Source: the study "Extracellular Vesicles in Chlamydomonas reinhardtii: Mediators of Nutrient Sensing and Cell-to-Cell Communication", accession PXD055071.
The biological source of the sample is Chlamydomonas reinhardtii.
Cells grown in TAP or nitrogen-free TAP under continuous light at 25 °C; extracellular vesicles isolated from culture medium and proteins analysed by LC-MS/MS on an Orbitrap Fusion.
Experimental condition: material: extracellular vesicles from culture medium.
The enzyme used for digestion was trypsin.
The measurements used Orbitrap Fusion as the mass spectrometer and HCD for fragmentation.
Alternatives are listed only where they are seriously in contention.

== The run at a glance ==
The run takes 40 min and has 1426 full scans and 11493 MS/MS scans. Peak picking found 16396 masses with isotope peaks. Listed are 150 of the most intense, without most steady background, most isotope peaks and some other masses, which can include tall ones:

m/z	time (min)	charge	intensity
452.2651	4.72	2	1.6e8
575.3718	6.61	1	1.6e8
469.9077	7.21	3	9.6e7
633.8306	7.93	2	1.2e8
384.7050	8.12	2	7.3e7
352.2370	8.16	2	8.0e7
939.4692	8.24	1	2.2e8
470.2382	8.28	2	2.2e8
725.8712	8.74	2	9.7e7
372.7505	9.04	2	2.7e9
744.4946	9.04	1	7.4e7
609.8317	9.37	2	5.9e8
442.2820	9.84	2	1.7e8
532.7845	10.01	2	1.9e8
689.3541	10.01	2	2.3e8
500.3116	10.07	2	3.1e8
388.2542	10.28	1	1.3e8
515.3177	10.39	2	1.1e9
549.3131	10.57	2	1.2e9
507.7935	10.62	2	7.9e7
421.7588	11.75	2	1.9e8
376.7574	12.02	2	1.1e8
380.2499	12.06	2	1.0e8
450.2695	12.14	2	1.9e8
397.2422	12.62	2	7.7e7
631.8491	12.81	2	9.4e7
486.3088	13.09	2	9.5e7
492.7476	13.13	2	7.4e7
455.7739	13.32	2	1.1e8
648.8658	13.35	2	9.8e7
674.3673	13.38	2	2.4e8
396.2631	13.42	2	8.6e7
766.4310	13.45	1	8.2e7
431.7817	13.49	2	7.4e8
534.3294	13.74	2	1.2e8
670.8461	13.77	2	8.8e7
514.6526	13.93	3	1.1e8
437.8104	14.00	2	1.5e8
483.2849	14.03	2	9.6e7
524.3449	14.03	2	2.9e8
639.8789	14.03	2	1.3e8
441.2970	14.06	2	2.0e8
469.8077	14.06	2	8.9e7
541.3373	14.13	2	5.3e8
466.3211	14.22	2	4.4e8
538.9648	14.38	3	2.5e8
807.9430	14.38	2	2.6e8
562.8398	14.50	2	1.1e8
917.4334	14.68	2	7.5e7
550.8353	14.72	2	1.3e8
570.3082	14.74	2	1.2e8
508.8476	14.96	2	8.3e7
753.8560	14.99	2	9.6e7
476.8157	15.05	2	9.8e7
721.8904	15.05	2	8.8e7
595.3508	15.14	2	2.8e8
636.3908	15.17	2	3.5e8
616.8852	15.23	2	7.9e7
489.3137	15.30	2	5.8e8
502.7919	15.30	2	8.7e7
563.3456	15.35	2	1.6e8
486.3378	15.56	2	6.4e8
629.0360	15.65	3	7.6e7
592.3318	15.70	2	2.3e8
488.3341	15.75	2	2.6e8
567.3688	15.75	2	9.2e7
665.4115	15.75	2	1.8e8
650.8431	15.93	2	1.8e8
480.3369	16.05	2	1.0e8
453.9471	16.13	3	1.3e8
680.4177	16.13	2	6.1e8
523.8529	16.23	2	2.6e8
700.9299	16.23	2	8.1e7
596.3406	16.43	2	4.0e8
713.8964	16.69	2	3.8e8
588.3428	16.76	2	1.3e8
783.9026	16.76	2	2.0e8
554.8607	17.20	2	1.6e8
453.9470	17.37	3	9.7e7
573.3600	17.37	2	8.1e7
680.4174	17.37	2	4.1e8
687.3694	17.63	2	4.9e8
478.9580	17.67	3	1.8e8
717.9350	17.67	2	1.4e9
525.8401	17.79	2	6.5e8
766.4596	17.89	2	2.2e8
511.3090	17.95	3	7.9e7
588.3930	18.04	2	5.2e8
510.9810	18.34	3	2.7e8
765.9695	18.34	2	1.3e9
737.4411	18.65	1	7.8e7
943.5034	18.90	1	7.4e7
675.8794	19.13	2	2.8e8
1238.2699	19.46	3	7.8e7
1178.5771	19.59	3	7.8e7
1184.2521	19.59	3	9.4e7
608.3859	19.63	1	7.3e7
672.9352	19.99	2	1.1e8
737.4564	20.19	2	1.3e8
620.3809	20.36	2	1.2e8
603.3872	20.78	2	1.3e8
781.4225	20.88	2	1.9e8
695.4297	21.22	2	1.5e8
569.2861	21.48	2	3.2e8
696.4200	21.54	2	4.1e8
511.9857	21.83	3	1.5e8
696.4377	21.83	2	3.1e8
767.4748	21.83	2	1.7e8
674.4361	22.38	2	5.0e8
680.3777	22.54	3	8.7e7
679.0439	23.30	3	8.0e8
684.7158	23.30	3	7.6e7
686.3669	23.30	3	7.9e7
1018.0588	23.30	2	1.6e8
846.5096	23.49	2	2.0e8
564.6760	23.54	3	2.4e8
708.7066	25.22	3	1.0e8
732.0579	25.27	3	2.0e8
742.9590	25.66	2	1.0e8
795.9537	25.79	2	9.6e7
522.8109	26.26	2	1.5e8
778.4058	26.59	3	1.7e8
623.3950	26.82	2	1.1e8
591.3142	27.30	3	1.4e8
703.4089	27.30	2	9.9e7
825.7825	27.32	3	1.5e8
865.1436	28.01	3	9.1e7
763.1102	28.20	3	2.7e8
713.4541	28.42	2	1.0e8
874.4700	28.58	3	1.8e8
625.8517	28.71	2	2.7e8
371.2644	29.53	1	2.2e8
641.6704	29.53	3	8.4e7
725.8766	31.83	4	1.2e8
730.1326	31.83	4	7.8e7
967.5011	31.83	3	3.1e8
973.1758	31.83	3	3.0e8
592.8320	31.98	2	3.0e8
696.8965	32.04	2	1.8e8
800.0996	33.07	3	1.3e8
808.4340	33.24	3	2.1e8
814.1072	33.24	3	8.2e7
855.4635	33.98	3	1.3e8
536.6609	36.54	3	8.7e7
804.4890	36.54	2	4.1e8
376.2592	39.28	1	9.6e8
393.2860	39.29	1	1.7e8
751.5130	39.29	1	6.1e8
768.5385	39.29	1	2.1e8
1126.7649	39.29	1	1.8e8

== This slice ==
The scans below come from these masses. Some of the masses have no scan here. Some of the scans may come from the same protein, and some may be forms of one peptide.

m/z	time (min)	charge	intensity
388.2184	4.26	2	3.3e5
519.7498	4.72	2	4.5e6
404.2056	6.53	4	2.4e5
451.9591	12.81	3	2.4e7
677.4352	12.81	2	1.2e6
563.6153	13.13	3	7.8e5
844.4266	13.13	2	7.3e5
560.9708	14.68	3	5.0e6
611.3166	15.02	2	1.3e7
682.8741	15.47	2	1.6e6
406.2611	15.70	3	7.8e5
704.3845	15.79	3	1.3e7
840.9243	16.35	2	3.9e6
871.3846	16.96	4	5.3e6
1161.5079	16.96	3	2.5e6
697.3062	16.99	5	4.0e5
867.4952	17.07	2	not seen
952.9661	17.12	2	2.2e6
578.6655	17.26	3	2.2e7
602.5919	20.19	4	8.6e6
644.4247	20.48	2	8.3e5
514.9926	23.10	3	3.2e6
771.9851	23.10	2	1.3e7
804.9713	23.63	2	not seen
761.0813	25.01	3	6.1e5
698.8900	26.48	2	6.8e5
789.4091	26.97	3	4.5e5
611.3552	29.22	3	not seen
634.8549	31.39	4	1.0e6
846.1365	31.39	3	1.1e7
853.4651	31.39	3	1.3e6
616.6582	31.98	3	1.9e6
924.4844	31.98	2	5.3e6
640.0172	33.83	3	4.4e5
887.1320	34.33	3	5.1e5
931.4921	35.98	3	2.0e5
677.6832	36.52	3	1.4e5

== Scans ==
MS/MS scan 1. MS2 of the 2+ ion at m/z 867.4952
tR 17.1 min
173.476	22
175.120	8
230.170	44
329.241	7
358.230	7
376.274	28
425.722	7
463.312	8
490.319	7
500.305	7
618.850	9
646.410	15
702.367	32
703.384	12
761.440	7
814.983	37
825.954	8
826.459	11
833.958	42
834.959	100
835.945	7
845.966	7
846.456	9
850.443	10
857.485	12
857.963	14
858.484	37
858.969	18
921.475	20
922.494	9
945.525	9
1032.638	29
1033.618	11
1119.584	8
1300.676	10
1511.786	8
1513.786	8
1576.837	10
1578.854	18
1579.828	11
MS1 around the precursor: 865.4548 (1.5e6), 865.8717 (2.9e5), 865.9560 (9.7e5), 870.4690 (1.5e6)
Annotation: 376.274 (y1), 463.312 (y2), 1032.638 (y9), 358.230 (b2), 500.305 (b4), 702.367 (b6), 858.484 (p-H2O^2), 230.170 (whole tag)
Candidates, best first:
1) [+229.1629]-GAAASDGGVSGVISK[+229.1629] (90%)
Source protein: Uncharacterized protein (CHLRE_04g226850v5, A0A2K3DUQ0)

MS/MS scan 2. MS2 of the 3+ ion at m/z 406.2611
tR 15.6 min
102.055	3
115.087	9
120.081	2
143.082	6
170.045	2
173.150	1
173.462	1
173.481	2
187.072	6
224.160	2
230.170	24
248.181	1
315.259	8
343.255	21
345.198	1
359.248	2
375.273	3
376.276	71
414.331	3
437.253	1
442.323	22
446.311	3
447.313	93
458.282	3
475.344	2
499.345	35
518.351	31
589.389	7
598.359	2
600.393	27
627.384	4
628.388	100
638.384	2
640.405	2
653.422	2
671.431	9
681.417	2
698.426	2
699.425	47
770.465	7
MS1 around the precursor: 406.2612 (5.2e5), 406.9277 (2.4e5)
Annotation: 376.276 (y1), 447.313 (y2), 224.160 (y2^2), 518.351 (y3), 589.389 (y4), 343.255 (b1), 442.323 (b2), 499.345 (b3), 628.388 (b4), 699.425 (b5), 770.465 (b6), 359.248 (y1-NH3), 681.417 (b5-H2O), 315.259 (a1), 414.331 (a2), 600.393 (a4), 671.431 (a5), 115.087 (AA-CO internal), 143.082 (AA internal), 187.072 (GE internal), 102.055 (immonium E), 230.170 (whole tag)
Candidates, best first:
1) [+229.1629]-LVGEAAAK[+229.1629] (95%)
Source protein: Uncharacterized protein (CHLRE_04g226850v5, A0A2K3DUQ0)

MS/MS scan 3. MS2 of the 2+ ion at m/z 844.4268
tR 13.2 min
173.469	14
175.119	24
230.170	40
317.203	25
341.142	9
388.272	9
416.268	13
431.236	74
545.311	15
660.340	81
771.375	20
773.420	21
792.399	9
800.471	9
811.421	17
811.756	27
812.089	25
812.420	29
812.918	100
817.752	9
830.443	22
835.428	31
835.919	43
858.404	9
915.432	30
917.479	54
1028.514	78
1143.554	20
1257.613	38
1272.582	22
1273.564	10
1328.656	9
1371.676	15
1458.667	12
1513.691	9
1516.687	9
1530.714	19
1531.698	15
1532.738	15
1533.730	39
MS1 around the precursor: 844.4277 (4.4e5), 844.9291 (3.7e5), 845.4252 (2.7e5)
Annotation: 175.119 (y1), 431.236 (y4), 771.375 (y7), 858.404 (y8), 915.432 (y9), 1028.514 (y10), 1143.554 (y11), 1272.582 (y12), 317.203 (b1), 416.268 (b2), 545.311 (b3), 660.340 (b4), 773.420 (b5), 830.443 (b6), 917.479 (b7), 1257.613 (b10), 1328.656 (b11), 388.272 (a2), 835.428 (p-H2O^2), 835.919 (p-NH3^2), 230.170 (whole tag)
Candidates, best first:
1) [+229.1629]-SVEDLGSPQDAANR (99%)
Source protein: PsbP C-terminal domain-containing protein (CHLRE_08g362900v5, A0A2K3DGM6)

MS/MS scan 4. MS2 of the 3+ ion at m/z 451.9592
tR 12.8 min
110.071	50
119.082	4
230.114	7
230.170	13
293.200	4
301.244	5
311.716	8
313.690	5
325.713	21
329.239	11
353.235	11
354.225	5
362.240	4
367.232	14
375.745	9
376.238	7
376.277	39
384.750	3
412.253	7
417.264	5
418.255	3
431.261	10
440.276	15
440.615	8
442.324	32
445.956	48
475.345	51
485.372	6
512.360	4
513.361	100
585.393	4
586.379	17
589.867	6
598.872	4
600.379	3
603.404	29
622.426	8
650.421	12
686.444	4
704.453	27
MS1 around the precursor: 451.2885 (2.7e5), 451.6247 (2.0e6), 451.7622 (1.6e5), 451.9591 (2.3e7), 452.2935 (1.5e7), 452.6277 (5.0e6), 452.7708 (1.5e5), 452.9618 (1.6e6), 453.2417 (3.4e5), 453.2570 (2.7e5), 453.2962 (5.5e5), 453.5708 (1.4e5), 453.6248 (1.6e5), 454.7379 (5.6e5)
Annotation: 376.277 (y1), 475.345 (y2), 603.404 (y3), 704.453 (y4), 329.239 (b1), 442.324 (b2), 513.361 (b3), 650.421 (b4), 325.713 (b4^2), 376.238 (b5^2), 585.393 (y3-H2O), 586.379 (y3-NH3), 686.444 (y4-H2O), 412.253 (y5-H2O^2), 367.232 (b5-H2O^2), 431.261 (b6-H2O^2), 301.244 (a1), 622.426 (a4), 445.956 (p-H2O^3), 230.114 (TQ internal), 110.071 (immonium H), 230.170 (whole tag)
Candidates, best first:
1) [+229.1629]-VLAHTQVK[+229.1629] (99%)
Source protein: Uncharacterized protein (CHLRE_10g417700v5, A8ID84)

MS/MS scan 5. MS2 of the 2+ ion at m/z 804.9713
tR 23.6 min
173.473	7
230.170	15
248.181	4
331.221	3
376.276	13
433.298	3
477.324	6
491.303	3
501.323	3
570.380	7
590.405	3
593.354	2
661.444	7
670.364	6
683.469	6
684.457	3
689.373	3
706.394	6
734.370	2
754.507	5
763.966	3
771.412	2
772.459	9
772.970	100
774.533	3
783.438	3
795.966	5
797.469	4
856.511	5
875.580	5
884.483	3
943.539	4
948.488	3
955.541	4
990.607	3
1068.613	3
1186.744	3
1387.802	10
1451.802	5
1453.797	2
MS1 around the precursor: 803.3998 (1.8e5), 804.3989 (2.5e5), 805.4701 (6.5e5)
Annotation: 376.276 (y1), 477.324 (y2), 590.405 (y3), 661.444 (y4), 774.533 (y5), 875.580 (y6), 990.607 (y7), 734.370 (b4), 948.488 (b6), 670.364 (b4-CH4SO), 771.412 (b5-CH4SO), 1068.613 (b8-CH4SO), 331.221 (a1), 772.970 (p-CH4SO^2), 795.966 (p-H2O^2), 230.170 (whole tag)
Candidates, best first:
1) [+229.1629]-EM[+15.9949]IDTIAITK[+229.1629] (99%)
Source protein: Uncharacterized protein (CHLRE_10g417700v5, A8ID84)

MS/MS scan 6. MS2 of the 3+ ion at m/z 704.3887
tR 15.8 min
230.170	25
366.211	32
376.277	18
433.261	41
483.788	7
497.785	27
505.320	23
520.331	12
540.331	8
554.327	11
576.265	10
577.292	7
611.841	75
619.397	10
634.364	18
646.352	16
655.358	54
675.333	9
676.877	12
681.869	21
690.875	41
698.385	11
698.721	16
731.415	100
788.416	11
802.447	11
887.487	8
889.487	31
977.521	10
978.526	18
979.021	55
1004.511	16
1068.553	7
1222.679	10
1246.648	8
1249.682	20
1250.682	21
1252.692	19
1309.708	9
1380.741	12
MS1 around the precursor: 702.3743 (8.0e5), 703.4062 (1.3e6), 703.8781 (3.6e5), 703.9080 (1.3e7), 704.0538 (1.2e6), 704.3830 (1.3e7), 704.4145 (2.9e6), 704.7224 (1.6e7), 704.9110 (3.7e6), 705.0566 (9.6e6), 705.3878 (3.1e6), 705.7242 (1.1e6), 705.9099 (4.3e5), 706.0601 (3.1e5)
Annotation: 376.277 (y1), 505.320 (y2), 634.364 (y3), 731.415 (y4), 366.211 (y4^2), 802.447 (y5), 889.487 (y6), 1004.511 (y7), 1246.648 (y9), 433.261 (b3^2), 497.785 (b4^2), 554.327 (b5^2), 1222.679 (b6), 611.841 (b6^2), 1309.708 (b7), 655.358 (b7^2), 1380.741 (b8), 690.875 (b8^2), 646.352 (b7-H2O^2), 681.869 (b8-H2O^2), 698.385 (p-H2O^3), 230.170 (whole tag), 698.721 (p-H2O^3 iso1)
Candidates, best first:
1) [+229.1629]-K[+229.1629]YDEIDSAPEEK[+229.1629] (99%)
Source protein: Elongation factor Tu, chloroplastic (tufA, P17746)

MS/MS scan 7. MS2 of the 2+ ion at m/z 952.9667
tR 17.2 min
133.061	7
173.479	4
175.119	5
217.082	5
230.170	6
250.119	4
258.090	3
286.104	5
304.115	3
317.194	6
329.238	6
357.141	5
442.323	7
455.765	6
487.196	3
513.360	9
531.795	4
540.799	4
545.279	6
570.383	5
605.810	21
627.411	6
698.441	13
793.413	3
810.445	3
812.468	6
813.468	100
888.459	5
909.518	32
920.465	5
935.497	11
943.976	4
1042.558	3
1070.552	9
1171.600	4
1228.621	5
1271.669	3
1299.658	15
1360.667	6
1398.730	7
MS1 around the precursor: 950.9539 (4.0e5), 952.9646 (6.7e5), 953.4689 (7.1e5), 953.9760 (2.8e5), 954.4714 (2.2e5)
Annotation: 175.119 (y1), 317.194 (y3), 1360.667 (y13), 545.279 (b3), 943.976 (p-H2O^2), 230.170 (whole tag)
Candidates, best first:
1) [+229.1629]-AEDGAGQC[+57.0215]TQLLDAAR (60%)
2) another sequence or form (40%)
Source protein: FACT complex subunit (CHLRE_12g540076v5, A0A2K3D701), if the peptide is right

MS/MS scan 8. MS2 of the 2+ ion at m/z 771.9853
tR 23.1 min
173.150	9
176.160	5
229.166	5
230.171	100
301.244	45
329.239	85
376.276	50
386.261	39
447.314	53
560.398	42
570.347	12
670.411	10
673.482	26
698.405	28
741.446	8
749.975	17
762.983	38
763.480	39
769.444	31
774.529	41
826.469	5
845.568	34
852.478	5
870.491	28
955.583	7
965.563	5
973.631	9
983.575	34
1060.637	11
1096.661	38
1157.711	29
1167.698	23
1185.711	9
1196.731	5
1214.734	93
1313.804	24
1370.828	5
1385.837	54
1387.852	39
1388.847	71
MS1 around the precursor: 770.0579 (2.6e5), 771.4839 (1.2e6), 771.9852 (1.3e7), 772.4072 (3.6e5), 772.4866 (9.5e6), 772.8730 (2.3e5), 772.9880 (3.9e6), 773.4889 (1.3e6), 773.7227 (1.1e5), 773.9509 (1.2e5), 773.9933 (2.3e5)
Annotation: 376.276 (y1), 447.314 (y2), 560.398 (y3), 673.482 (y4), 774.529 (y5), 845.568 (y6), 973.631 (y7), 1157.711 (y9), 1214.734 (y10), 329.239 (b1), 386.261 (b2), 570.347 (b4), 698.405 (b5), 769.444 (b6), 870.491 (b7), 983.575 (b8), 1096.661 (b9), 1167.698 (b10), 1196.731 (y10-H2O), 852.478 (b7-H2O), 965.563 (b8-H2O), 301.244 (a1), 670.411 (a5), 741.446 (a6), 955.583 (a8), 762.983 (p-H2O^2), 763.480 (p-NH3^2), 230.171 (whole tag)
Candidates, best first:
1) [+229.1629]-VGPSQATLLAK[+229.1629] (99%)
Source protein: 60S acidic ribosomal protein P0 (CHLRE_12g520500v5, A8J5Z0)

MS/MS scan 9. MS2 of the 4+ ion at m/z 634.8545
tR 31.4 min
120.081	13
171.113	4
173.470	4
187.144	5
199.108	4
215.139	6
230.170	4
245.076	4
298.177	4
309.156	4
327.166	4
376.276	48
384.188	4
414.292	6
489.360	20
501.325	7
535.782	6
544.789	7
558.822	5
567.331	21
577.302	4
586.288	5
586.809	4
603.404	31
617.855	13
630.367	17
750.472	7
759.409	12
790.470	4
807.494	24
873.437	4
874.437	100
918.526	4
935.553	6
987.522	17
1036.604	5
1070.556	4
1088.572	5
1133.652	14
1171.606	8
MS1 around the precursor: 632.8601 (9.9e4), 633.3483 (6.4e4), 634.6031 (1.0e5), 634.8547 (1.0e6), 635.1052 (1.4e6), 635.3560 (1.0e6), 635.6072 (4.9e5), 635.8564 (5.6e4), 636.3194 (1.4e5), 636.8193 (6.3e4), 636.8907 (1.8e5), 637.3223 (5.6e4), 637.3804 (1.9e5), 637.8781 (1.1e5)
Annotation: 376.276 (y1), 489.360 (y2), 603.404 (y3), 750.472 (y4), 807.494 (y5), 935.553 (y6), 1036.604 (y7), 1133.652 (y8), 567.331 (y8^2), 617.855 (y9^2), 414.292 (b2), 501.325 (b3), 630.367 (b4), 759.409 (b5), 874.437 (b6), 987.522 (b7), 1088.572 (b8), 790.470 (y5-NH3), 918.526 (y6-NH3), 558.822 (y8-NH3^2), 1070.556 (b8-H2O), 1171.606 (b9-H2O), 171.113 (TP-CO internal), 187.144 (IT-CO internal), 199.108 (TP internal), 215.139 (IT internal), 245.076 (ED internal), 309.156 (PTQ-H2O internal), 327.166 (PTQ internal), 384.188 (PTQG internal), 120.081 (immonium F), 230.170 (whole tag)
Candidates, best first:
1) [+229.1629]-ALSEEDITTITPTQGFNIK[+229.1629] (99%)
Source protein: ADP-ribosylation factor-like protein 3 (ARL3, A8ISN6)

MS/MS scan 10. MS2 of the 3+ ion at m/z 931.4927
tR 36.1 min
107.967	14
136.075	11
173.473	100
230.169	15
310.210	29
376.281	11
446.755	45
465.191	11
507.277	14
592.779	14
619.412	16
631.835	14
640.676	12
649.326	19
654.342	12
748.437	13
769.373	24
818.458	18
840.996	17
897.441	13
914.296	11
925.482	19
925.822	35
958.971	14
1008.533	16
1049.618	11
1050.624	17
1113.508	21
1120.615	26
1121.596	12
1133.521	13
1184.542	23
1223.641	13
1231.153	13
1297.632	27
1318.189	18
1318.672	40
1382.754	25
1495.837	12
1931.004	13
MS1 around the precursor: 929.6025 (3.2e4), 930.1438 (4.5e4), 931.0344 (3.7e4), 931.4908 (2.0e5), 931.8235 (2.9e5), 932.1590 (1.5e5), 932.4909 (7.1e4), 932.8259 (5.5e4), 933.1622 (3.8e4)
Annotation: 619.412 (y3), 310.210 (y3^2), 446.755 (y6^2), 1120.615 (y8), 1382.754 (y10), 1495.837 (y11), 507.277 (b2), 654.342 (b3), 769.373 (b4), 897.441 (b5), 1113.508 (b7), 1184.542 (b8), 1297.632 (b9), 925.482 (p-H2O^3), 925.822 (p-NH3^3), 136.075 (immonium Y), 230.169 (whole tag)
Candidates, best first:
1) [+229.1629]-NYFDQTDALIYVIDSADSK[+229.1629]R (99%)
Source protein: ADP-ribosylation factor-like protein 3 (ARL3, A8ISN6)

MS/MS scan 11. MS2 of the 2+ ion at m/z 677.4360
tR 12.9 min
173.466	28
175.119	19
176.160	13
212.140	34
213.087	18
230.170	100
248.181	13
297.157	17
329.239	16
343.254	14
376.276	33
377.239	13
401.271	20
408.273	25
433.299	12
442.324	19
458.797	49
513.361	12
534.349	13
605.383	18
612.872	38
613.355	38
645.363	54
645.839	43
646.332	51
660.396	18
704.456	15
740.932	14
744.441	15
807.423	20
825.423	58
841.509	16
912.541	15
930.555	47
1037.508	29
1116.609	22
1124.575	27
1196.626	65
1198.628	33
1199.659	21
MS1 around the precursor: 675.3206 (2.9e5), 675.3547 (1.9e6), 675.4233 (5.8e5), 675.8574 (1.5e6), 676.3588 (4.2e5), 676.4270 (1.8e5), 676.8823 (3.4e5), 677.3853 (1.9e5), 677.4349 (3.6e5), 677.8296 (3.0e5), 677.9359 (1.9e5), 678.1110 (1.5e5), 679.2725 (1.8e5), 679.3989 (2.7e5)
The same neutral mass as scan 4, at another charge and at about the same time. Recurring here: scan 4's b1, b2, b3, y1 and y4.
Annotation: 376.276 (y1), 704.456 (y4), 841.509 (y5), 912.541 (y6), 329.239 (b1), 442.324 (b2), 513.361 (b3), 230.170 (whole tag)
Candidates, best first:
1) [+229.1629]-VLAHTQVK[+229.1629] (90%)
Source protein: Uncharacterized protein (CHLRE_10g417700v5, A8ID84)

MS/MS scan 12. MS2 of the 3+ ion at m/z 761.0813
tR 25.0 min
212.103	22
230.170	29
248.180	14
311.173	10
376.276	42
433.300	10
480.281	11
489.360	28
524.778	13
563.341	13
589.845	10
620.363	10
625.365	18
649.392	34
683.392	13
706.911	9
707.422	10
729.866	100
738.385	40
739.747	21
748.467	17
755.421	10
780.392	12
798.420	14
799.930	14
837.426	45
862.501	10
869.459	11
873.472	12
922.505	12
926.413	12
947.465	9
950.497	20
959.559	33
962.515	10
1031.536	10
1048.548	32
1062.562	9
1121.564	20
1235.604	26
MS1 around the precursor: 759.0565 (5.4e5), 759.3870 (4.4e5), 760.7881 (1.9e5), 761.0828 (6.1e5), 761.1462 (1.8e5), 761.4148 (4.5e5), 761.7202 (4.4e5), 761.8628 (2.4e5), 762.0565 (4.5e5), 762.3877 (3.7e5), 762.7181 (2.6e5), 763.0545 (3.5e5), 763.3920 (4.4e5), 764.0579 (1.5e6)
Annotation: 376.276 (y1), 433.300 (y2), 683.392 (y4), 798.420 (y5), 869.459 (y6), 589.845 (b6^2), 625.365 (b7^2), 799.930 (b10^2), 230.170 (whole tag)
Candidates, best first:
1) [+229.1629]-VK[+229.1629]DEFTAYADSYGK[+229.1629] (99%)
Source protein: Methyltransferase (CHLRE_12g500500v5, A0A2K3D3B1)

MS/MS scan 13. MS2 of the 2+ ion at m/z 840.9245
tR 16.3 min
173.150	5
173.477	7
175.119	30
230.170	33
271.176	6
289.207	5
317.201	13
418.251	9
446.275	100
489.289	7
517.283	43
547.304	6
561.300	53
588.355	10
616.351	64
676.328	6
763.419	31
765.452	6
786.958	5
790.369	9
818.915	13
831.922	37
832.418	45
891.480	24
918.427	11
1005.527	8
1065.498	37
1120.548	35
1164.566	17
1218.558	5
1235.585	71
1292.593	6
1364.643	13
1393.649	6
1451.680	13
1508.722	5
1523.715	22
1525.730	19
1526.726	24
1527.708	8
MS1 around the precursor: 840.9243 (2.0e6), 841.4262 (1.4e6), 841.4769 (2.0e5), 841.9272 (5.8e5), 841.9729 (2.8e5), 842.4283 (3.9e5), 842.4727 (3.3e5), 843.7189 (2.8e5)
Annotation: 175.119 (y1), 446.275 (y4), 561.300 (y5), 676.328 (y6), 790.369 (y7), 918.427 (y8), 1065.498 (y9), 1164.566 (y10), 1364.643 (y12), 317.201 (b1), 517.283 (b3), 616.351 (b4), 763.419 (b5), 891.480 (b6), 1005.527 (b7), 1120.548 (b8), 1235.585 (b9), 1292.593 (b10), 1393.649 (b11), 271.176 (y2-NH3), 1218.558 (b9-NH3), 289.207 (a1), 418.251 (a2), 489.289 (a3), 588.355 (a4), 831.922 (p-H2O^2), 832.418 (p-NH3^2), 230.170 (whole tag)
Candidates, best first:
1) [+229.1629]-SEAVFQNDDGTLR (99%)
Source protein: Peptidase M11 gametolysin domain-containing protein (CHLRE_17g718468v5, A0A2K3CQ46)

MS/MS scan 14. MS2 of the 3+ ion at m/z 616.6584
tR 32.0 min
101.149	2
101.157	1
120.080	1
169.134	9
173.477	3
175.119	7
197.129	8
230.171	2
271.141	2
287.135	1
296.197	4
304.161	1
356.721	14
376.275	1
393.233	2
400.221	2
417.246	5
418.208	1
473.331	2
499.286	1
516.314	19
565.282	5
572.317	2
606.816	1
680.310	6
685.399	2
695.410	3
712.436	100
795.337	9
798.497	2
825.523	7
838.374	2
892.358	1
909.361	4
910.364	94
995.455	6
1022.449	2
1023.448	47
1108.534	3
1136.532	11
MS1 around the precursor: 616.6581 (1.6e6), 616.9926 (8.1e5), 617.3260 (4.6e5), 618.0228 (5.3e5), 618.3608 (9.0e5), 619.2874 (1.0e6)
Annotation: 175.119 (y1), 304.161 (y2), 417.246 (y3), 516.314 (y4), 712.436 (y6), 356.721 (y6^2), 825.523 (y7), 393.233 (b1), 565.282 (b3), 680.310 (b4), 795.337 (b5), 910.364 (b6), 1023.448 (b7), 1136.532 (b8), 287.135 (y2-NH3), 400.221 (y3-NH3), 499.286 (y4-NH3), 695.410 (y6-NH3), 892.358 (b6-H2O), 995.455 (a7), 1108.534 (a8), 169.134 (PV-CO internal), 197.129 (PV internal), 296.197 (PVV internal), 230.171 (whole tag)
Candidates, best first:
1) [+229.1629]-YGDDDDLLPVVLER (99%)
Source protein: Putative aquaporin (CHLRE_12g549300v5, Q5VLJ9)

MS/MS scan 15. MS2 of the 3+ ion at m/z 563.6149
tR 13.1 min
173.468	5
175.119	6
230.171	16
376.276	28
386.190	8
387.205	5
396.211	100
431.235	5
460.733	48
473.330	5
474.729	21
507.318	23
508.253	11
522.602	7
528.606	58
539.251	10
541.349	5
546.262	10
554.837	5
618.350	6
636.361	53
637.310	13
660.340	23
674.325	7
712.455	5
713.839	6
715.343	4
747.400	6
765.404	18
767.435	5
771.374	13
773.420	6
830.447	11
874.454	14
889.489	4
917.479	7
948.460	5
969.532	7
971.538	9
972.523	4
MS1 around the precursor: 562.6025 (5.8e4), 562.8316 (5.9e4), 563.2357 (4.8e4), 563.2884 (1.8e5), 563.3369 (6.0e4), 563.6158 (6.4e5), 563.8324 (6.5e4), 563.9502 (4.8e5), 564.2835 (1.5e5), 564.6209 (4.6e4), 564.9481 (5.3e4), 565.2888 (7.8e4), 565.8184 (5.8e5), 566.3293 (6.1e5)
Annotation: 175.119 (y1), 431.235 (y4), 546.262 (y5), 674.325 (y6), 771.374 (y7), 386.190 (y7^2), 660.340 (b4), 773.420 (b5), 830.447 (b6), 917.479 (b7), 889.489 (a7), 230.171 (whole tag)
Candidates, best first:
1) [+229.1629]-SVEDLGSPQDAANR picked at isotope +1 (85%)
2) another sequence or form (15%)
Source protein: PsbP C-terminal domain-containing protein (CHLRE_08g362900v5, A0A2K3DGM6)

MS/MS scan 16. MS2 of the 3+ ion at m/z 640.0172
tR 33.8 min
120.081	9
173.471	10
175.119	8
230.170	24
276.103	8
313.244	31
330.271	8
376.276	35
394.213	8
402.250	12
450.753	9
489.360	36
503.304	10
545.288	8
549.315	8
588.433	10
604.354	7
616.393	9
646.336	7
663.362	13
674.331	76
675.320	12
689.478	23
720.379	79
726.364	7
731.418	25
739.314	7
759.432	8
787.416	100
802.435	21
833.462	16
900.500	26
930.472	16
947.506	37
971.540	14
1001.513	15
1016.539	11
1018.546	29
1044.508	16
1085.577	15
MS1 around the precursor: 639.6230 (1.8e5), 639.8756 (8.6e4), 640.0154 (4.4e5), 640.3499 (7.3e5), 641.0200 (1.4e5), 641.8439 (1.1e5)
Annotation: 175.119 (y1), 402.250 (y3), 549.315 (y4), 663.362 (y5), 720.379 (y6), 833.462 (y7), 947.506 (y8), 1018.546 (y9), 545.288 (b3), 674.331 (b4), 787.416 (b5), 900.500 (b6), 971.540 (b7), 1085.577 (b8), 646.336 (y5-NH3), 930.472 (y8-NH3), 1001.513 (y9-NH3), 120.081 (immonium F), 230.170 (whole tag)
Candidates, best first:
1) [+229.1629]-NNSELLANLGNFINR (99%)
Source protein: methionine--tRNA ligase (CHLRE_02g087950v5, A0A2K3E124)

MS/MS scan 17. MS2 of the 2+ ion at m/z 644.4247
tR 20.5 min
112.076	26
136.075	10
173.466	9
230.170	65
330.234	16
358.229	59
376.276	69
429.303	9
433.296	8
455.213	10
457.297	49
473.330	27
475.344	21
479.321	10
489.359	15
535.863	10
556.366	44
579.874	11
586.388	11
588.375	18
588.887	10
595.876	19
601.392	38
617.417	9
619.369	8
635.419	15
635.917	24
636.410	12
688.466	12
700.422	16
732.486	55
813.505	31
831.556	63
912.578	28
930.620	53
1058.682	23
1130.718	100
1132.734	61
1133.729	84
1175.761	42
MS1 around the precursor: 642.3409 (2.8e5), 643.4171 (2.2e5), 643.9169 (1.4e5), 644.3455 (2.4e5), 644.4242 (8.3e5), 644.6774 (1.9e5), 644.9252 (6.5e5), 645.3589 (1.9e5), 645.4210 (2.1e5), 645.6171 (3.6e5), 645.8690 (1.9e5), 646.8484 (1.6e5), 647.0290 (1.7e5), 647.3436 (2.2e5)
Annotation: 376.276 (y1), 475.344 (y2), 732.486 (y5), 831.556 (y6), 930.620 (y7), 358.229 (b1), 457.297 (b2), 556.366 (b3), 700.422 (b5), 813.505 (b6), 912.578 (b7), 330.234 (a1), 429.303 (a2), 635.419 (p-H2O^2), 635.917 (p-NH3^2), 230.170 (whole tag)
Candidates, best first:
1) [+229.1629]-QVVSGLVK[+229.1629] (99%)
Source protein: methionine--tRNA ligase (CHLRE_02g087950v5, A0A2K3E124)

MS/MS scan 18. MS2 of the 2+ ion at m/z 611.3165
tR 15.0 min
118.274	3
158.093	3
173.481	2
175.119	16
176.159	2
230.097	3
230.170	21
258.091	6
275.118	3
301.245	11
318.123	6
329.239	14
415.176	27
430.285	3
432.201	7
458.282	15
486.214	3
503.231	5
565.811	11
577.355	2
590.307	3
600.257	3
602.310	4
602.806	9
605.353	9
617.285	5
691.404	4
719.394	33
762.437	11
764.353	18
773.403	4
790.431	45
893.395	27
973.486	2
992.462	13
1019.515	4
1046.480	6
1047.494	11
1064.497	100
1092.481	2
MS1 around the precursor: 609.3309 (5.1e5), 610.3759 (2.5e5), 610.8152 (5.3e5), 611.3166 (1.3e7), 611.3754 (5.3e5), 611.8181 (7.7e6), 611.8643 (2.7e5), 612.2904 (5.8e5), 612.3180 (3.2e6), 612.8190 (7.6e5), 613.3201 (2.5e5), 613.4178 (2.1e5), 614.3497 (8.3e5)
Annotation: 175.119 (y1), 432.201 (y3), 617.285 (y5), 764.353 (y6), 893.395 (y7), 329.239 (b1), 458.282 (b2), 605.353 (b3), 719.394 (b4), 790.431 (b5), 158.093 (y1-NH3), 318.123 (y2-NH3), 415.176 (y3-NH3), 486.214 (y4-NH3), 600.257 (y5-NH3), 773.403 (b5-NH3), 301.245 (a1), 430.285 (a2), 577.355 (a3), 762.437 (a5), 602.310 (p-H2O^2), 602.806 (p-NH3^2), 230.097 (PC[+57.0215]-CO internal), 258.091 (PC[+57.0215] internal), 230.170 (whole tag)
Candidates, best first:
1) [+229.1629]-VEFNAPC[+57.0215]R (99%)
Source protein: Transmembrane 9 superfamily member (CHLRE_16g675958v5, A0A2K3CTZ8)

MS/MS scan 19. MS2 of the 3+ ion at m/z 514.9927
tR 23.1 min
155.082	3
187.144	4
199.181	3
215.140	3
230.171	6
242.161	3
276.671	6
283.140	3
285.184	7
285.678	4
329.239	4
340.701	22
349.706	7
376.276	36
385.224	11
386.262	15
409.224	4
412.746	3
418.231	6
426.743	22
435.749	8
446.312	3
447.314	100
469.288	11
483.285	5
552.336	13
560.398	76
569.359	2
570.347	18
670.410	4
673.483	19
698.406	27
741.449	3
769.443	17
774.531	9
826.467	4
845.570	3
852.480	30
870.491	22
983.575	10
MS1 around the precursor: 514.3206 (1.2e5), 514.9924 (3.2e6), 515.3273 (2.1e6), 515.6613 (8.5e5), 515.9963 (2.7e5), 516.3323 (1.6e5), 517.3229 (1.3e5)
Same neutral mass as scan 8, at another charge and at about the same time. The peaks in common include scan 8's b7, b8, y1, y2, y3, y4, y5 and y6.
Annotation: 376.276 (y1), 447.314 (y2), 560.398 (y3), 673.483 (y4), 774.531 (y5), 845.570 (y6), 329.239 (b1), 386.262 (b2), 570.347 (b4), 698.406 (b5), 769.443 (b6), 870.491 (b7), 983.575 (b8), 552.336 (b4-H2O), 852.480 (b7-H2O), 670.410 (a5), 741.449 (a6), 155.082 (GP internal), 187.144 (TL-CO internal), 215.140 (TL internal), 230.171 (whole tag)
Candidates, best first:
1) [+229.1629]-VGPSQATLLAK[+229.1629] (99%)
Source protein: 60S acidic ribosomal protein P0 (CHLRE_12g520500v5, A8J5Z0)

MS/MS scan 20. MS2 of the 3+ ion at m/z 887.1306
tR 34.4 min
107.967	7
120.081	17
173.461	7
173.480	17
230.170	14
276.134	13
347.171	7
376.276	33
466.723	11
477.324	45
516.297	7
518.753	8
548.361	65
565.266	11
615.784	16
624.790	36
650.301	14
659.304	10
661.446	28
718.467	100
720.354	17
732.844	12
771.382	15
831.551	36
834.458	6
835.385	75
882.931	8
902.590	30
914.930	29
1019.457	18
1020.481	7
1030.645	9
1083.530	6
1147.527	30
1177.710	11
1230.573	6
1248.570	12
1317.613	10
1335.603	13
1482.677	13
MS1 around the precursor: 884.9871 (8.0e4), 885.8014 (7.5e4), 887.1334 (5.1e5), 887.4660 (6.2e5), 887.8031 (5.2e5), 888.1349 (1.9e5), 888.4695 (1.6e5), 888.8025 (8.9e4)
Annotation: 376.276 (y1), 477.324 (y2), 548.361 (y3), 661.446 (y4), 718.467 (y5), 831.551 (y6), 902.590 (y7), 1030.645 (y8), 1177.710 (y9), 516.297 (b4), 720.354 (b6), 835.385 (b7), 1019.457 (b9), 1147.527 (b10), 1248.570 (b11), 1335.603 (b12), 1482.677 (b13), 771.382 (b7-CH4SO), 1083.530 (b10-CH4SO), 1230.573 (b11-H2O), 276.134 (FQ internal), 347.171 (FQA internal), 120.081 (immonium F), 230.170 (whole tag)
Candidates, best first:
1) [+229.1629]-AGGTGM[+15.9949]DPSQTSFFQALGIATK[+229.1629] (99%)
Source protein: 60S acidic ribosomal protein P0 (CHLRE_12g520500v5, A8J5Z0)

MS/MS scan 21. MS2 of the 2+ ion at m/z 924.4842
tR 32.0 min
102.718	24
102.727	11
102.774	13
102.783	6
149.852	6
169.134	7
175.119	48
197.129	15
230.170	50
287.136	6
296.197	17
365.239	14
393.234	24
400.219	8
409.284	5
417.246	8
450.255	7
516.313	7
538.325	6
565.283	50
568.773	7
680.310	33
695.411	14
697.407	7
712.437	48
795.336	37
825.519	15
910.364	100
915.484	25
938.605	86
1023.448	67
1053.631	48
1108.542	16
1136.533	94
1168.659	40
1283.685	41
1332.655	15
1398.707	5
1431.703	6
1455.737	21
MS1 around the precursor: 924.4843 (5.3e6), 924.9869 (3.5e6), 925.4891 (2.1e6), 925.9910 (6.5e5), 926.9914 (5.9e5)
Same neutral mass as scan 14, at another charge and at about the same time. Recurring here: that scan's b6, b7, b8, y1, y3, y4, y6 and y7.
Annotation: 175.119 (y1), 417.246 (y3), 516.313 (y4), 712.437 (y6), 825.519 (y7), 938.605 (y8), 1053.631 (y9), 1168.659 (y10), 1283.685 (y11), 1398.707 (y12), 1455.737 (y13), 393.234 (b1), 450.255 (b2), 565.283 (b3), 680.310 (b4), 795.336 (b5), 910.364 (b6), 1023.448 (b7), 1136.533 (b8), 1332.655 (b10), 287.136 (y2-NH3), 400.219 (y3-NH3), 695.411 (y6-NH3), 365.239 (a1), 1108.542 (a8), 915.484 (p-H2O^2), 169.134 (PV-CO internal), 197.129 (PV internal), 296.197 (PVV internal), 409.284 (LPVV internal), 538.325 (PVVLE internal), 230.170 (whole tag)
Candidates, best first:
1) [+229.1629]-YGDDDDLLPVVLER (99%)
Source protein: Putative aquaporin (CHLRE_12g549300v5, Q5VLJ9)

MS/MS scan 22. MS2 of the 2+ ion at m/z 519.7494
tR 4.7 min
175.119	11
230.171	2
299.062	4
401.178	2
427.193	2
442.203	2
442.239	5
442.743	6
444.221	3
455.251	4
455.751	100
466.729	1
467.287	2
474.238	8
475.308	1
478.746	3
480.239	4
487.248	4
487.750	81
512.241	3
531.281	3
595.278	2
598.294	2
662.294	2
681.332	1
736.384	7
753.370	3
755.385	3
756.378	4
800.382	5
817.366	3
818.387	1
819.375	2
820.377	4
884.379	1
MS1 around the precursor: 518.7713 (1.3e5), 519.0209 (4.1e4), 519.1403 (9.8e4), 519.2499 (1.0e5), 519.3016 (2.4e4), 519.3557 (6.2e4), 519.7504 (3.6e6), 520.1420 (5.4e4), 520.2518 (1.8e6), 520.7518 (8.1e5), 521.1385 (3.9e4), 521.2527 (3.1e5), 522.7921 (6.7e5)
Annotation: 175.119 (y1), 444.221 (y4), 662.294 (y6), 595.278 (b3), 427.193 (y4-NH3), 598.294 (y6-CH4SO), 531.281 (b3-CH4SO), 800.382 (b6-CH4SO), 487.750 (p-CH4SO^2), 230.171 (whole tag)
Candidates, best first:
1) [+229.1629]-M[+15.9949]AM[+15.9949]PGDR (90%)
Source protein: Elongation factor Tu, chloroplastic (tufA, P17746)

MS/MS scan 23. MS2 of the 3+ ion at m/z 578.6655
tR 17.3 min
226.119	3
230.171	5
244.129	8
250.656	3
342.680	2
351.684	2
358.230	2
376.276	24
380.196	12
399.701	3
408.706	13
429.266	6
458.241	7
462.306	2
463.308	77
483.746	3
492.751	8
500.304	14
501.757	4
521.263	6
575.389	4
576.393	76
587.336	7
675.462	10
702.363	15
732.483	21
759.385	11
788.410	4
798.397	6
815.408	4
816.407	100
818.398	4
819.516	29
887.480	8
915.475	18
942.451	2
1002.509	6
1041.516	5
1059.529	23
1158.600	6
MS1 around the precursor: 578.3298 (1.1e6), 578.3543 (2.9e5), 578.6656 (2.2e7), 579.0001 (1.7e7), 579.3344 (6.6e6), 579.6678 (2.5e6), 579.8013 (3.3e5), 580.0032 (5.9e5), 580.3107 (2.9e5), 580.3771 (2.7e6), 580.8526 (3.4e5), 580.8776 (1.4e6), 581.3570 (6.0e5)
The same neutral mass as scan 1, in a different charge state and at about the same time. The peaks in common include scan 1's b2, b4, b6, y1 and y2.
Annotation: 376.276 (y1), 463.308 (y2), 576.393 (y3), 675.462 (y4), 732.483 (y5), 819.516 (y6), 358.230 (b2), 429.266 (b3), 500.304 (b4), 587.336 (b5), 702.363 (b6), 759.385 (b7), 816.407 (b8), 915.475 (b9), 1002.509 (b10), 1059.529 (b11), 1158.600 (b12), 798.397 (b8-H2O), 1041.516 (b11-H2O), 788.410 (a8), 887.480 (a9), 226.119 (GVS-H2O internal), 244.129 (GVS internal), 230.171 (whole tag)
Candidates, best first:
1) [+229.1629]-GAAASDGGVSGVISK[+229.1629] (99%)
Source protein: Uncharacterized protein (CHLRE_04g226850v5, A0A2K3DUQ0)

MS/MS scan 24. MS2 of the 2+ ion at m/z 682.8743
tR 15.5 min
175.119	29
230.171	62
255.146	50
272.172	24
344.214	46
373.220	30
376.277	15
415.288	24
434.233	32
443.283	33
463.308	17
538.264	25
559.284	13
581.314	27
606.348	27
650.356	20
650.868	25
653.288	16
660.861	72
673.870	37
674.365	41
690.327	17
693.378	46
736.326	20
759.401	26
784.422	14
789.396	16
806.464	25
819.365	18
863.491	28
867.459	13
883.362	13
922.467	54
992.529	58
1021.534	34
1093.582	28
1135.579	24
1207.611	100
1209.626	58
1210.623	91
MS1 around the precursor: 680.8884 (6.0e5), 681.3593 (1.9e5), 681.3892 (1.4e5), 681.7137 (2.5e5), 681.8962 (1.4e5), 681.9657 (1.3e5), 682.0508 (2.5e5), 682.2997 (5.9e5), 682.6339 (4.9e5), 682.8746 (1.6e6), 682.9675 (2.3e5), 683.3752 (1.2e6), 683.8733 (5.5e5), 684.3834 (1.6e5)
Annotation: 175.119 (y1), 272.172 (y2), 373.220 (y3), 559.284 (y5), 759.401 (y7), 922.467 (y8), 1021.534 (y9), 344.214 (b1), 443.283 (b2), 606.348 (b3), 693.378 (b4), 806.464 (b5), 863.491 (b6), 992.529 (b7), 1093.582 (b8), 255.146 (y2-NH3), 415.288 (a2), 673.870 (p-H2O^2), 674.365 (p-NH3^2), 230.171 (whole tag)
Candidates, best first:
1) [+229.1629]-NVYSIGETPR (99%)
Source protein: EGF-like domain-containing protein (CHLRE_08g379800v5, A0A2K3DHY6)

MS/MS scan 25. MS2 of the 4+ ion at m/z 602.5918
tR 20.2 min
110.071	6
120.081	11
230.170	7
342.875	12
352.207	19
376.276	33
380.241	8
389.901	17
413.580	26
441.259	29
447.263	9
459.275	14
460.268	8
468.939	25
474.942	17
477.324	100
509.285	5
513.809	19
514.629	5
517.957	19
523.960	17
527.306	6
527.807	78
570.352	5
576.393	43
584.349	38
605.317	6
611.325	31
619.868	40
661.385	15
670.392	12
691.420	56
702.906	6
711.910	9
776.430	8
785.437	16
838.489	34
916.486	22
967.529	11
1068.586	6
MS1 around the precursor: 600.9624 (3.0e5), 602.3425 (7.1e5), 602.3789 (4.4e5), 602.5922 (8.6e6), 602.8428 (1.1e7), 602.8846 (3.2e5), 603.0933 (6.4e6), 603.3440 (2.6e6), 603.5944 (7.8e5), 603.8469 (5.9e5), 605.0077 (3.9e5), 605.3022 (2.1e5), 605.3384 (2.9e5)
Annotation: 376.276 (y1), 477.324 (y2), 576.393 (y3), 691.420 (y4), 838.489 (y5), 967.529 (y6), 1068.586 (y7), 380.241 (b3^2), 459.275 (b5^2), 527.807 (b6^2), 352.207 (b6^3), 584.349 (b7^2), 389.901 (b7^3), 619.868 (b8^2), 413.580 (b8^3), 670.392 (b9^2), 447.263 (b9^3), 785.437 (b11^2), 523.960 (b11^3), 916.486 (b13^2), 611.325 (b13^3), 661.385 (b9-H2O^2), 711.910 (b10-H2O^2), 776.430 (b11-H2O^2), 110.071 (immonium H), 120.081 (immonium F), 230.170 (whole tag)
Candidates, best first:
1) [+229.1629]-K[+229.1629]GDASHLATTEFDVTK[+229.1629] (99%)
Source protein: Uncharacterized protein (CHLRE_10g417700v5, A8ID84)

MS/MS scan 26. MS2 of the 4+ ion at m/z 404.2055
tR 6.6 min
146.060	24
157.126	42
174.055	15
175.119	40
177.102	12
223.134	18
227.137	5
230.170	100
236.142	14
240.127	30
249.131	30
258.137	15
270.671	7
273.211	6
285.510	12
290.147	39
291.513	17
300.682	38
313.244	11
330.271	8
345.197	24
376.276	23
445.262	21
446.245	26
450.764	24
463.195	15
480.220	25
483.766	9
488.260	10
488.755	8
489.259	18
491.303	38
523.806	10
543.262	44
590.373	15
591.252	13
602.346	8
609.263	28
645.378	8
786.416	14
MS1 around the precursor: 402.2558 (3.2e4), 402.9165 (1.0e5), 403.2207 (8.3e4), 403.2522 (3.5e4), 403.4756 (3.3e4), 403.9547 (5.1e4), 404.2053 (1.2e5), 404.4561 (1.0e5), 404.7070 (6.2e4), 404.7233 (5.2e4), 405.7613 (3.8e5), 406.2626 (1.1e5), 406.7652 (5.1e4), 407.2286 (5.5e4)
Annotation: none
Candidates, best first: none found

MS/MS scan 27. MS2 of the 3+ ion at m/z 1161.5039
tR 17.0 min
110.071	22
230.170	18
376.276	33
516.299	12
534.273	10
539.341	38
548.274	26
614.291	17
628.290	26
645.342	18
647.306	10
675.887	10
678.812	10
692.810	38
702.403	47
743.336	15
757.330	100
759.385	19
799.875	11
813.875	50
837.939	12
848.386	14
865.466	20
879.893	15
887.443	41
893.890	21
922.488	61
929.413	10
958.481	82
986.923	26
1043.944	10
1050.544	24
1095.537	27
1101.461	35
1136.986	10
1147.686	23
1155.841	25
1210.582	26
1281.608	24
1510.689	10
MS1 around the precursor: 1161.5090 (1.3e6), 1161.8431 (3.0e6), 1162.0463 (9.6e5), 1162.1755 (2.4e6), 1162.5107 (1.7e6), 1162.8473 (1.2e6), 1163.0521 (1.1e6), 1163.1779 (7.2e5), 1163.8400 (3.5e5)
Annotation: 376.276 (y1), 539.341 (y2), 702.403 (y3), 865.466 (y4), 922.488 (y5), 1050.544 (y6), 1210.582 (y7), 1281.608 (y8), 1510.689 (y10), 516.299 (b3), 645.342 (b4), 759.385 (b5), 887.443 (b6), 958.481 (b7), 1095.537 (b8), 548.274 (b8^2), 628.290 (b9^2), 692.810 (b10^2), 757.330 (b11^2), 813.875 (b12^2), 893.890 (b13^2), 929.413 (b14^2), 986.923 (b15^2), 1043.944 (b16^2), 1101.461 (b17^2), 1136.986 (b18^2), 1155.841 (p-NH3^3), 110.071 (immonium H), 230.170 (whole tag)
Candidates, best first:
1) [+229.1629]-SQAENQAHC[+57.0215]EELC[+57.0215]ADNDAC[+57.0215]QGYYYK[+229.1629] (99%)
Source protein: Apple domain-containing protein (CHLRE_02g145950v5, A0A2K3E3Q2)

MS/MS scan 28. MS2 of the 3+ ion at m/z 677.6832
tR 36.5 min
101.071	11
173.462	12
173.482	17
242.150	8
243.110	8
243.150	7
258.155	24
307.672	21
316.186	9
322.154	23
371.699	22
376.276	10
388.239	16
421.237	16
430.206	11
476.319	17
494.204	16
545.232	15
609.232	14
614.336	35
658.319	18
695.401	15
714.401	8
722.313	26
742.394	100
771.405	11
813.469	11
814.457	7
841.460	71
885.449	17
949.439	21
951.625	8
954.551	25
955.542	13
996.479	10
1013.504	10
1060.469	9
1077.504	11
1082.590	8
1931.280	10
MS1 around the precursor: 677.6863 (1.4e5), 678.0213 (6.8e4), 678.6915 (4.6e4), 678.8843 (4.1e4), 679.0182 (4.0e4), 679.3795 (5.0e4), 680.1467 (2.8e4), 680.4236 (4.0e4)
Annotation: none
Candidates, best first: unidentified

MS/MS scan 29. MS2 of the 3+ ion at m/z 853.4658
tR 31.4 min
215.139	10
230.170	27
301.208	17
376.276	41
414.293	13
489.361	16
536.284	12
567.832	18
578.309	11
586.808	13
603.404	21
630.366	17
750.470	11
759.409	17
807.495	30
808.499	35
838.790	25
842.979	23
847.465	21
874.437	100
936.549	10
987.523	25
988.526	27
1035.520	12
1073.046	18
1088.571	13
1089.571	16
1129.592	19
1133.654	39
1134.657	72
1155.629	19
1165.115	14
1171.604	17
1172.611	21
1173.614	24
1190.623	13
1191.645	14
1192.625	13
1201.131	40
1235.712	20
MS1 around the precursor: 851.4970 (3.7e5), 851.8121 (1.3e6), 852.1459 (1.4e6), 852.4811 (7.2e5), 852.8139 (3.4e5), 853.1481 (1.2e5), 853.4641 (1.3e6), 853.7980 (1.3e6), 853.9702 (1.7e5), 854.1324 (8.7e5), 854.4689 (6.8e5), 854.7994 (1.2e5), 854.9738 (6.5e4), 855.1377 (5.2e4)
Annotation: none
Candidates, best first: unassigned

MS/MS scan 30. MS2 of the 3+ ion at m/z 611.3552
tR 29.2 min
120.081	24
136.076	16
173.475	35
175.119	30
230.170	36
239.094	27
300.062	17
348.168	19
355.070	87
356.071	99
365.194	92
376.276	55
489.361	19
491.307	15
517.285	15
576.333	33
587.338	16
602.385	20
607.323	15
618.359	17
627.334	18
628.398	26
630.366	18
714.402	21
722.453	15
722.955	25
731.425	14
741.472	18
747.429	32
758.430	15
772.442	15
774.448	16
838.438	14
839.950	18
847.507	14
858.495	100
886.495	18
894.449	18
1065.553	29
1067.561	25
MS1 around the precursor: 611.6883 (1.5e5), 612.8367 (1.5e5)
Annotation: 376.276 (y1), 491.307 (y2), 847.507 (y6), 517.285 (b3), 630.366 (b4), 758.430 (b5), 886.495 (b6), 858.495 (a6), 230.170 (whole tag)
Candidates, best first:
1) [+229.1629]-ATDIQQVLATADK[+229.1629] (90%)
Source protein: Eukaryotic translation initiation factor 3 subunit G (CHLRE_06g269450v5, A0A2K3DN75)

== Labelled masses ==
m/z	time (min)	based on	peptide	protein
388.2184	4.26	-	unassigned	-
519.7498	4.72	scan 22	[+229.1629]-M[+15.9949]AM[+15.9949]PGDR	tufA
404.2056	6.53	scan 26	unassigned	-
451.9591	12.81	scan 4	[+229.1629]-VLAHTQVK[+229.1629]	Uncharacterized protein (A8ID84)
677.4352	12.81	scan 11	[+229.1629]-VLAHTQVK[+229.1629]	Uncharacterized protein (A8ID84)
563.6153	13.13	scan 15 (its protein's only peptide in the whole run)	[+229.1629]-SVEDLGSPQDAANR picked at isotope +1	PsbP C-terminal domain-containing protein (A0A2K3DGM6) (rests on one peptide)
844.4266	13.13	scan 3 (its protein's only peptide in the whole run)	[+229.1629]-SVEDLGSPQDAANR	PsbP C-terminal domain-containing protein (A0A2K3DGM6) (rests on one peptide)
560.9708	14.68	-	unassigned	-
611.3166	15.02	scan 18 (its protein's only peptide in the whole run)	[+229.1629]-VEFNAPC[+57.0215]R	Transmembrane 9 superfamily member (A0A2K3CTZ8) (rests on one peptide)
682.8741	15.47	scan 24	[+229.1629]-NVYSIGETPR	EGF-like domain-containing protein (A0A2K3DHY6)
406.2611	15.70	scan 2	[+229.1629]-LVGEAAAK[+229.1629]	Uncharacterized protein (A0A2K3DUQ0)
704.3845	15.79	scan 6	[+229.1629]-K[+229.1629]YDEIDSAPEEK[+229.1629]	tufA
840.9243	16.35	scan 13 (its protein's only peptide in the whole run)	[+229.1629]-SEAVFQNDDGTLR	Peptidase M11 gametolysin domain-containing protein (A0A2K3CQ46) (rests on one peptide)
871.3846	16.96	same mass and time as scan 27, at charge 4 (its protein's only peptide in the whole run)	[+229.1629]-SQAENQAHC[+57.0215]EELC[+57.0215]ADNDAC[+57.0215]QGYYYK[+229.1629]	Apple domain-containing protein (A0A2K3E3Q2) (rests on one peptide)
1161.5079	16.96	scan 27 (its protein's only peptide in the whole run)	[+229.1629]-SQAENQAHC[+57.0215]EELC[+57.0215]ADNDAC[+57.0215]QGYYYK[+229.1629]	Apple domain-containing protein (A0A2K3E3Q2) (rests on one peptide)
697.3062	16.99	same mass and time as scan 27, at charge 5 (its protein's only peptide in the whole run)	[+229.1629]-SQAENQAHC[+57.0215]EELC[+57.0215]ADNDAC[+57.0215]QGYYYK[+229.1629]	Apple domain-containing protein (A0A2K3E3Q2) (rests on one peptide)
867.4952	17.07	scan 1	[+229.1629]-GAAASDGGVSGVISK[+229.1629]	Uncharacterized protein (A0A2K3DUQ0)
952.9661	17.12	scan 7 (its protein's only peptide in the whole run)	[+229.1629]-AEDGAGQC[+57.0215]TQLLDAAR (uncertain)	FACT complex subunit (A0A2K3D701), if the peptide is right (rests on one peptide)
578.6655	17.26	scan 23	[+229.1629]-GAAASDGGVSGVISK[+229.1629]	Uncharacterized protein (A0A2K3DUQ0)
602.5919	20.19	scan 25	[+229.1629]-K[+229.1629]GDASHLATTEFDVTK[+229.1629]	Uncharacterized protein (A8ID84)
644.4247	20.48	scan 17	[+229.1629]-QVVSGLVK[+229.1629]	methionine--tRNA ligase (A0A2K3E124)
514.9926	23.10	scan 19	[+229.1629]-VGPSQATLLAK[+229.1629]	60S acidic ribosomal protein P0 (A8J5Z0)
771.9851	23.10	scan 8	[+229.1629]-VGPSQATLLAK[+229.1629]	60S acidic ribosomal protein P0 (A8J5Z0)
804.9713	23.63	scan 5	[+229.1629]-EM[+15.9949]IDTIAITK[+229.1629]	Uncharacterized protein (A8ID84)
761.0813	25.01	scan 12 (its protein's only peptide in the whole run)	[+229.1629]-VK[+229.1629]DEFTAYADSYGK[+229.1629]	Methyltransferase (A0A2K3D3B1) (rests on one peptide)
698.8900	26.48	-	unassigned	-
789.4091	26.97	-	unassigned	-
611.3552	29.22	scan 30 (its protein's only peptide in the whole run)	[+229.1629]-ATDIQQVLATADK[+229.1629]	Eukaryotic translation initiation factor 3 subunit G (A0A2K3DN75) (rests on one peptide)
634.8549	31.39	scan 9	[+229.1629]-ALSEEDITTITPTQGFNIK[+229.1629]	ARL3
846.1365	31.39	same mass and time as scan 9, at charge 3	[+229.1629]-ALSEEDITTITPTQGFNIK[+229.1629]	ARL3
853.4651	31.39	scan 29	unassigned	-
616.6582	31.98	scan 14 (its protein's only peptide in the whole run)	[+229.1629]-YGDDDDLLPVVLER	Putative aquaporin (Q5VLJ9) (rests on one peptide)
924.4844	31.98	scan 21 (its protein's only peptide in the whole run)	[+229.1629]-YGDDDDLLPVVLER	Putative aquaporin (Q5VLJ9) (rests on one peptide)
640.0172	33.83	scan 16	[+229.1629]-NNSELLANLGNFINR	methionine--tRNA ligase (A0A2K3E124)
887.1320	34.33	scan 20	[+229.1629]-AGGTGM[+15.9949]DPSQTSFFQALGIATK[+229.1629]	60S acidic ribosomal protein P0 (A8J5Z0)
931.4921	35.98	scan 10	[+229.1629]-NYFDQTDALIYVIDSADSK[+229.1629]R	ARL3
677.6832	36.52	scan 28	unassigned	-

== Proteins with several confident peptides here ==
- Scans 1, 2 and 23: 2 peptides of Uncharacterized protein (CHLRE_04g226850v5, A0A2K3DUQ0). These scans cover residues 417-439 of its 578 residues.
- Scans 4, 5, 11 and 25: 3 peptides of Uncharacterized protein (CHLRE_10g417700v5, A8ID84). These scans cover residues 160-167, 213-222 and 288-303 of its 386 residues.
- Scans 6 and 22: 2 peptides of Elongation factor Tu, chloroplastic (tufA, P17746). These scans cover residues 46-57 and 374-380 of its 418 residues.
- Scans 8, 19 and 20: 2 peptides of 60S acidic ribosomal protein P0 (CHLRE_12g520500v5, A8J5Z0). These scans cover residues 133-154 and 175-185 of its 320 residues.
- Scans 9 and 10: 2 peptides of ADP-ribosylation factor-like protein 3 (ARL3, A8ISN6). These scans cover residues 35-53 and 79-98 of its 177 residues.
- Scans 16 and 17: 2 peptides of methionine--tRNA ligase (CHLRE_02g087950v5, A0A2K3E124). These scans cover residues 578-592 and 850-857 of its 976 residues.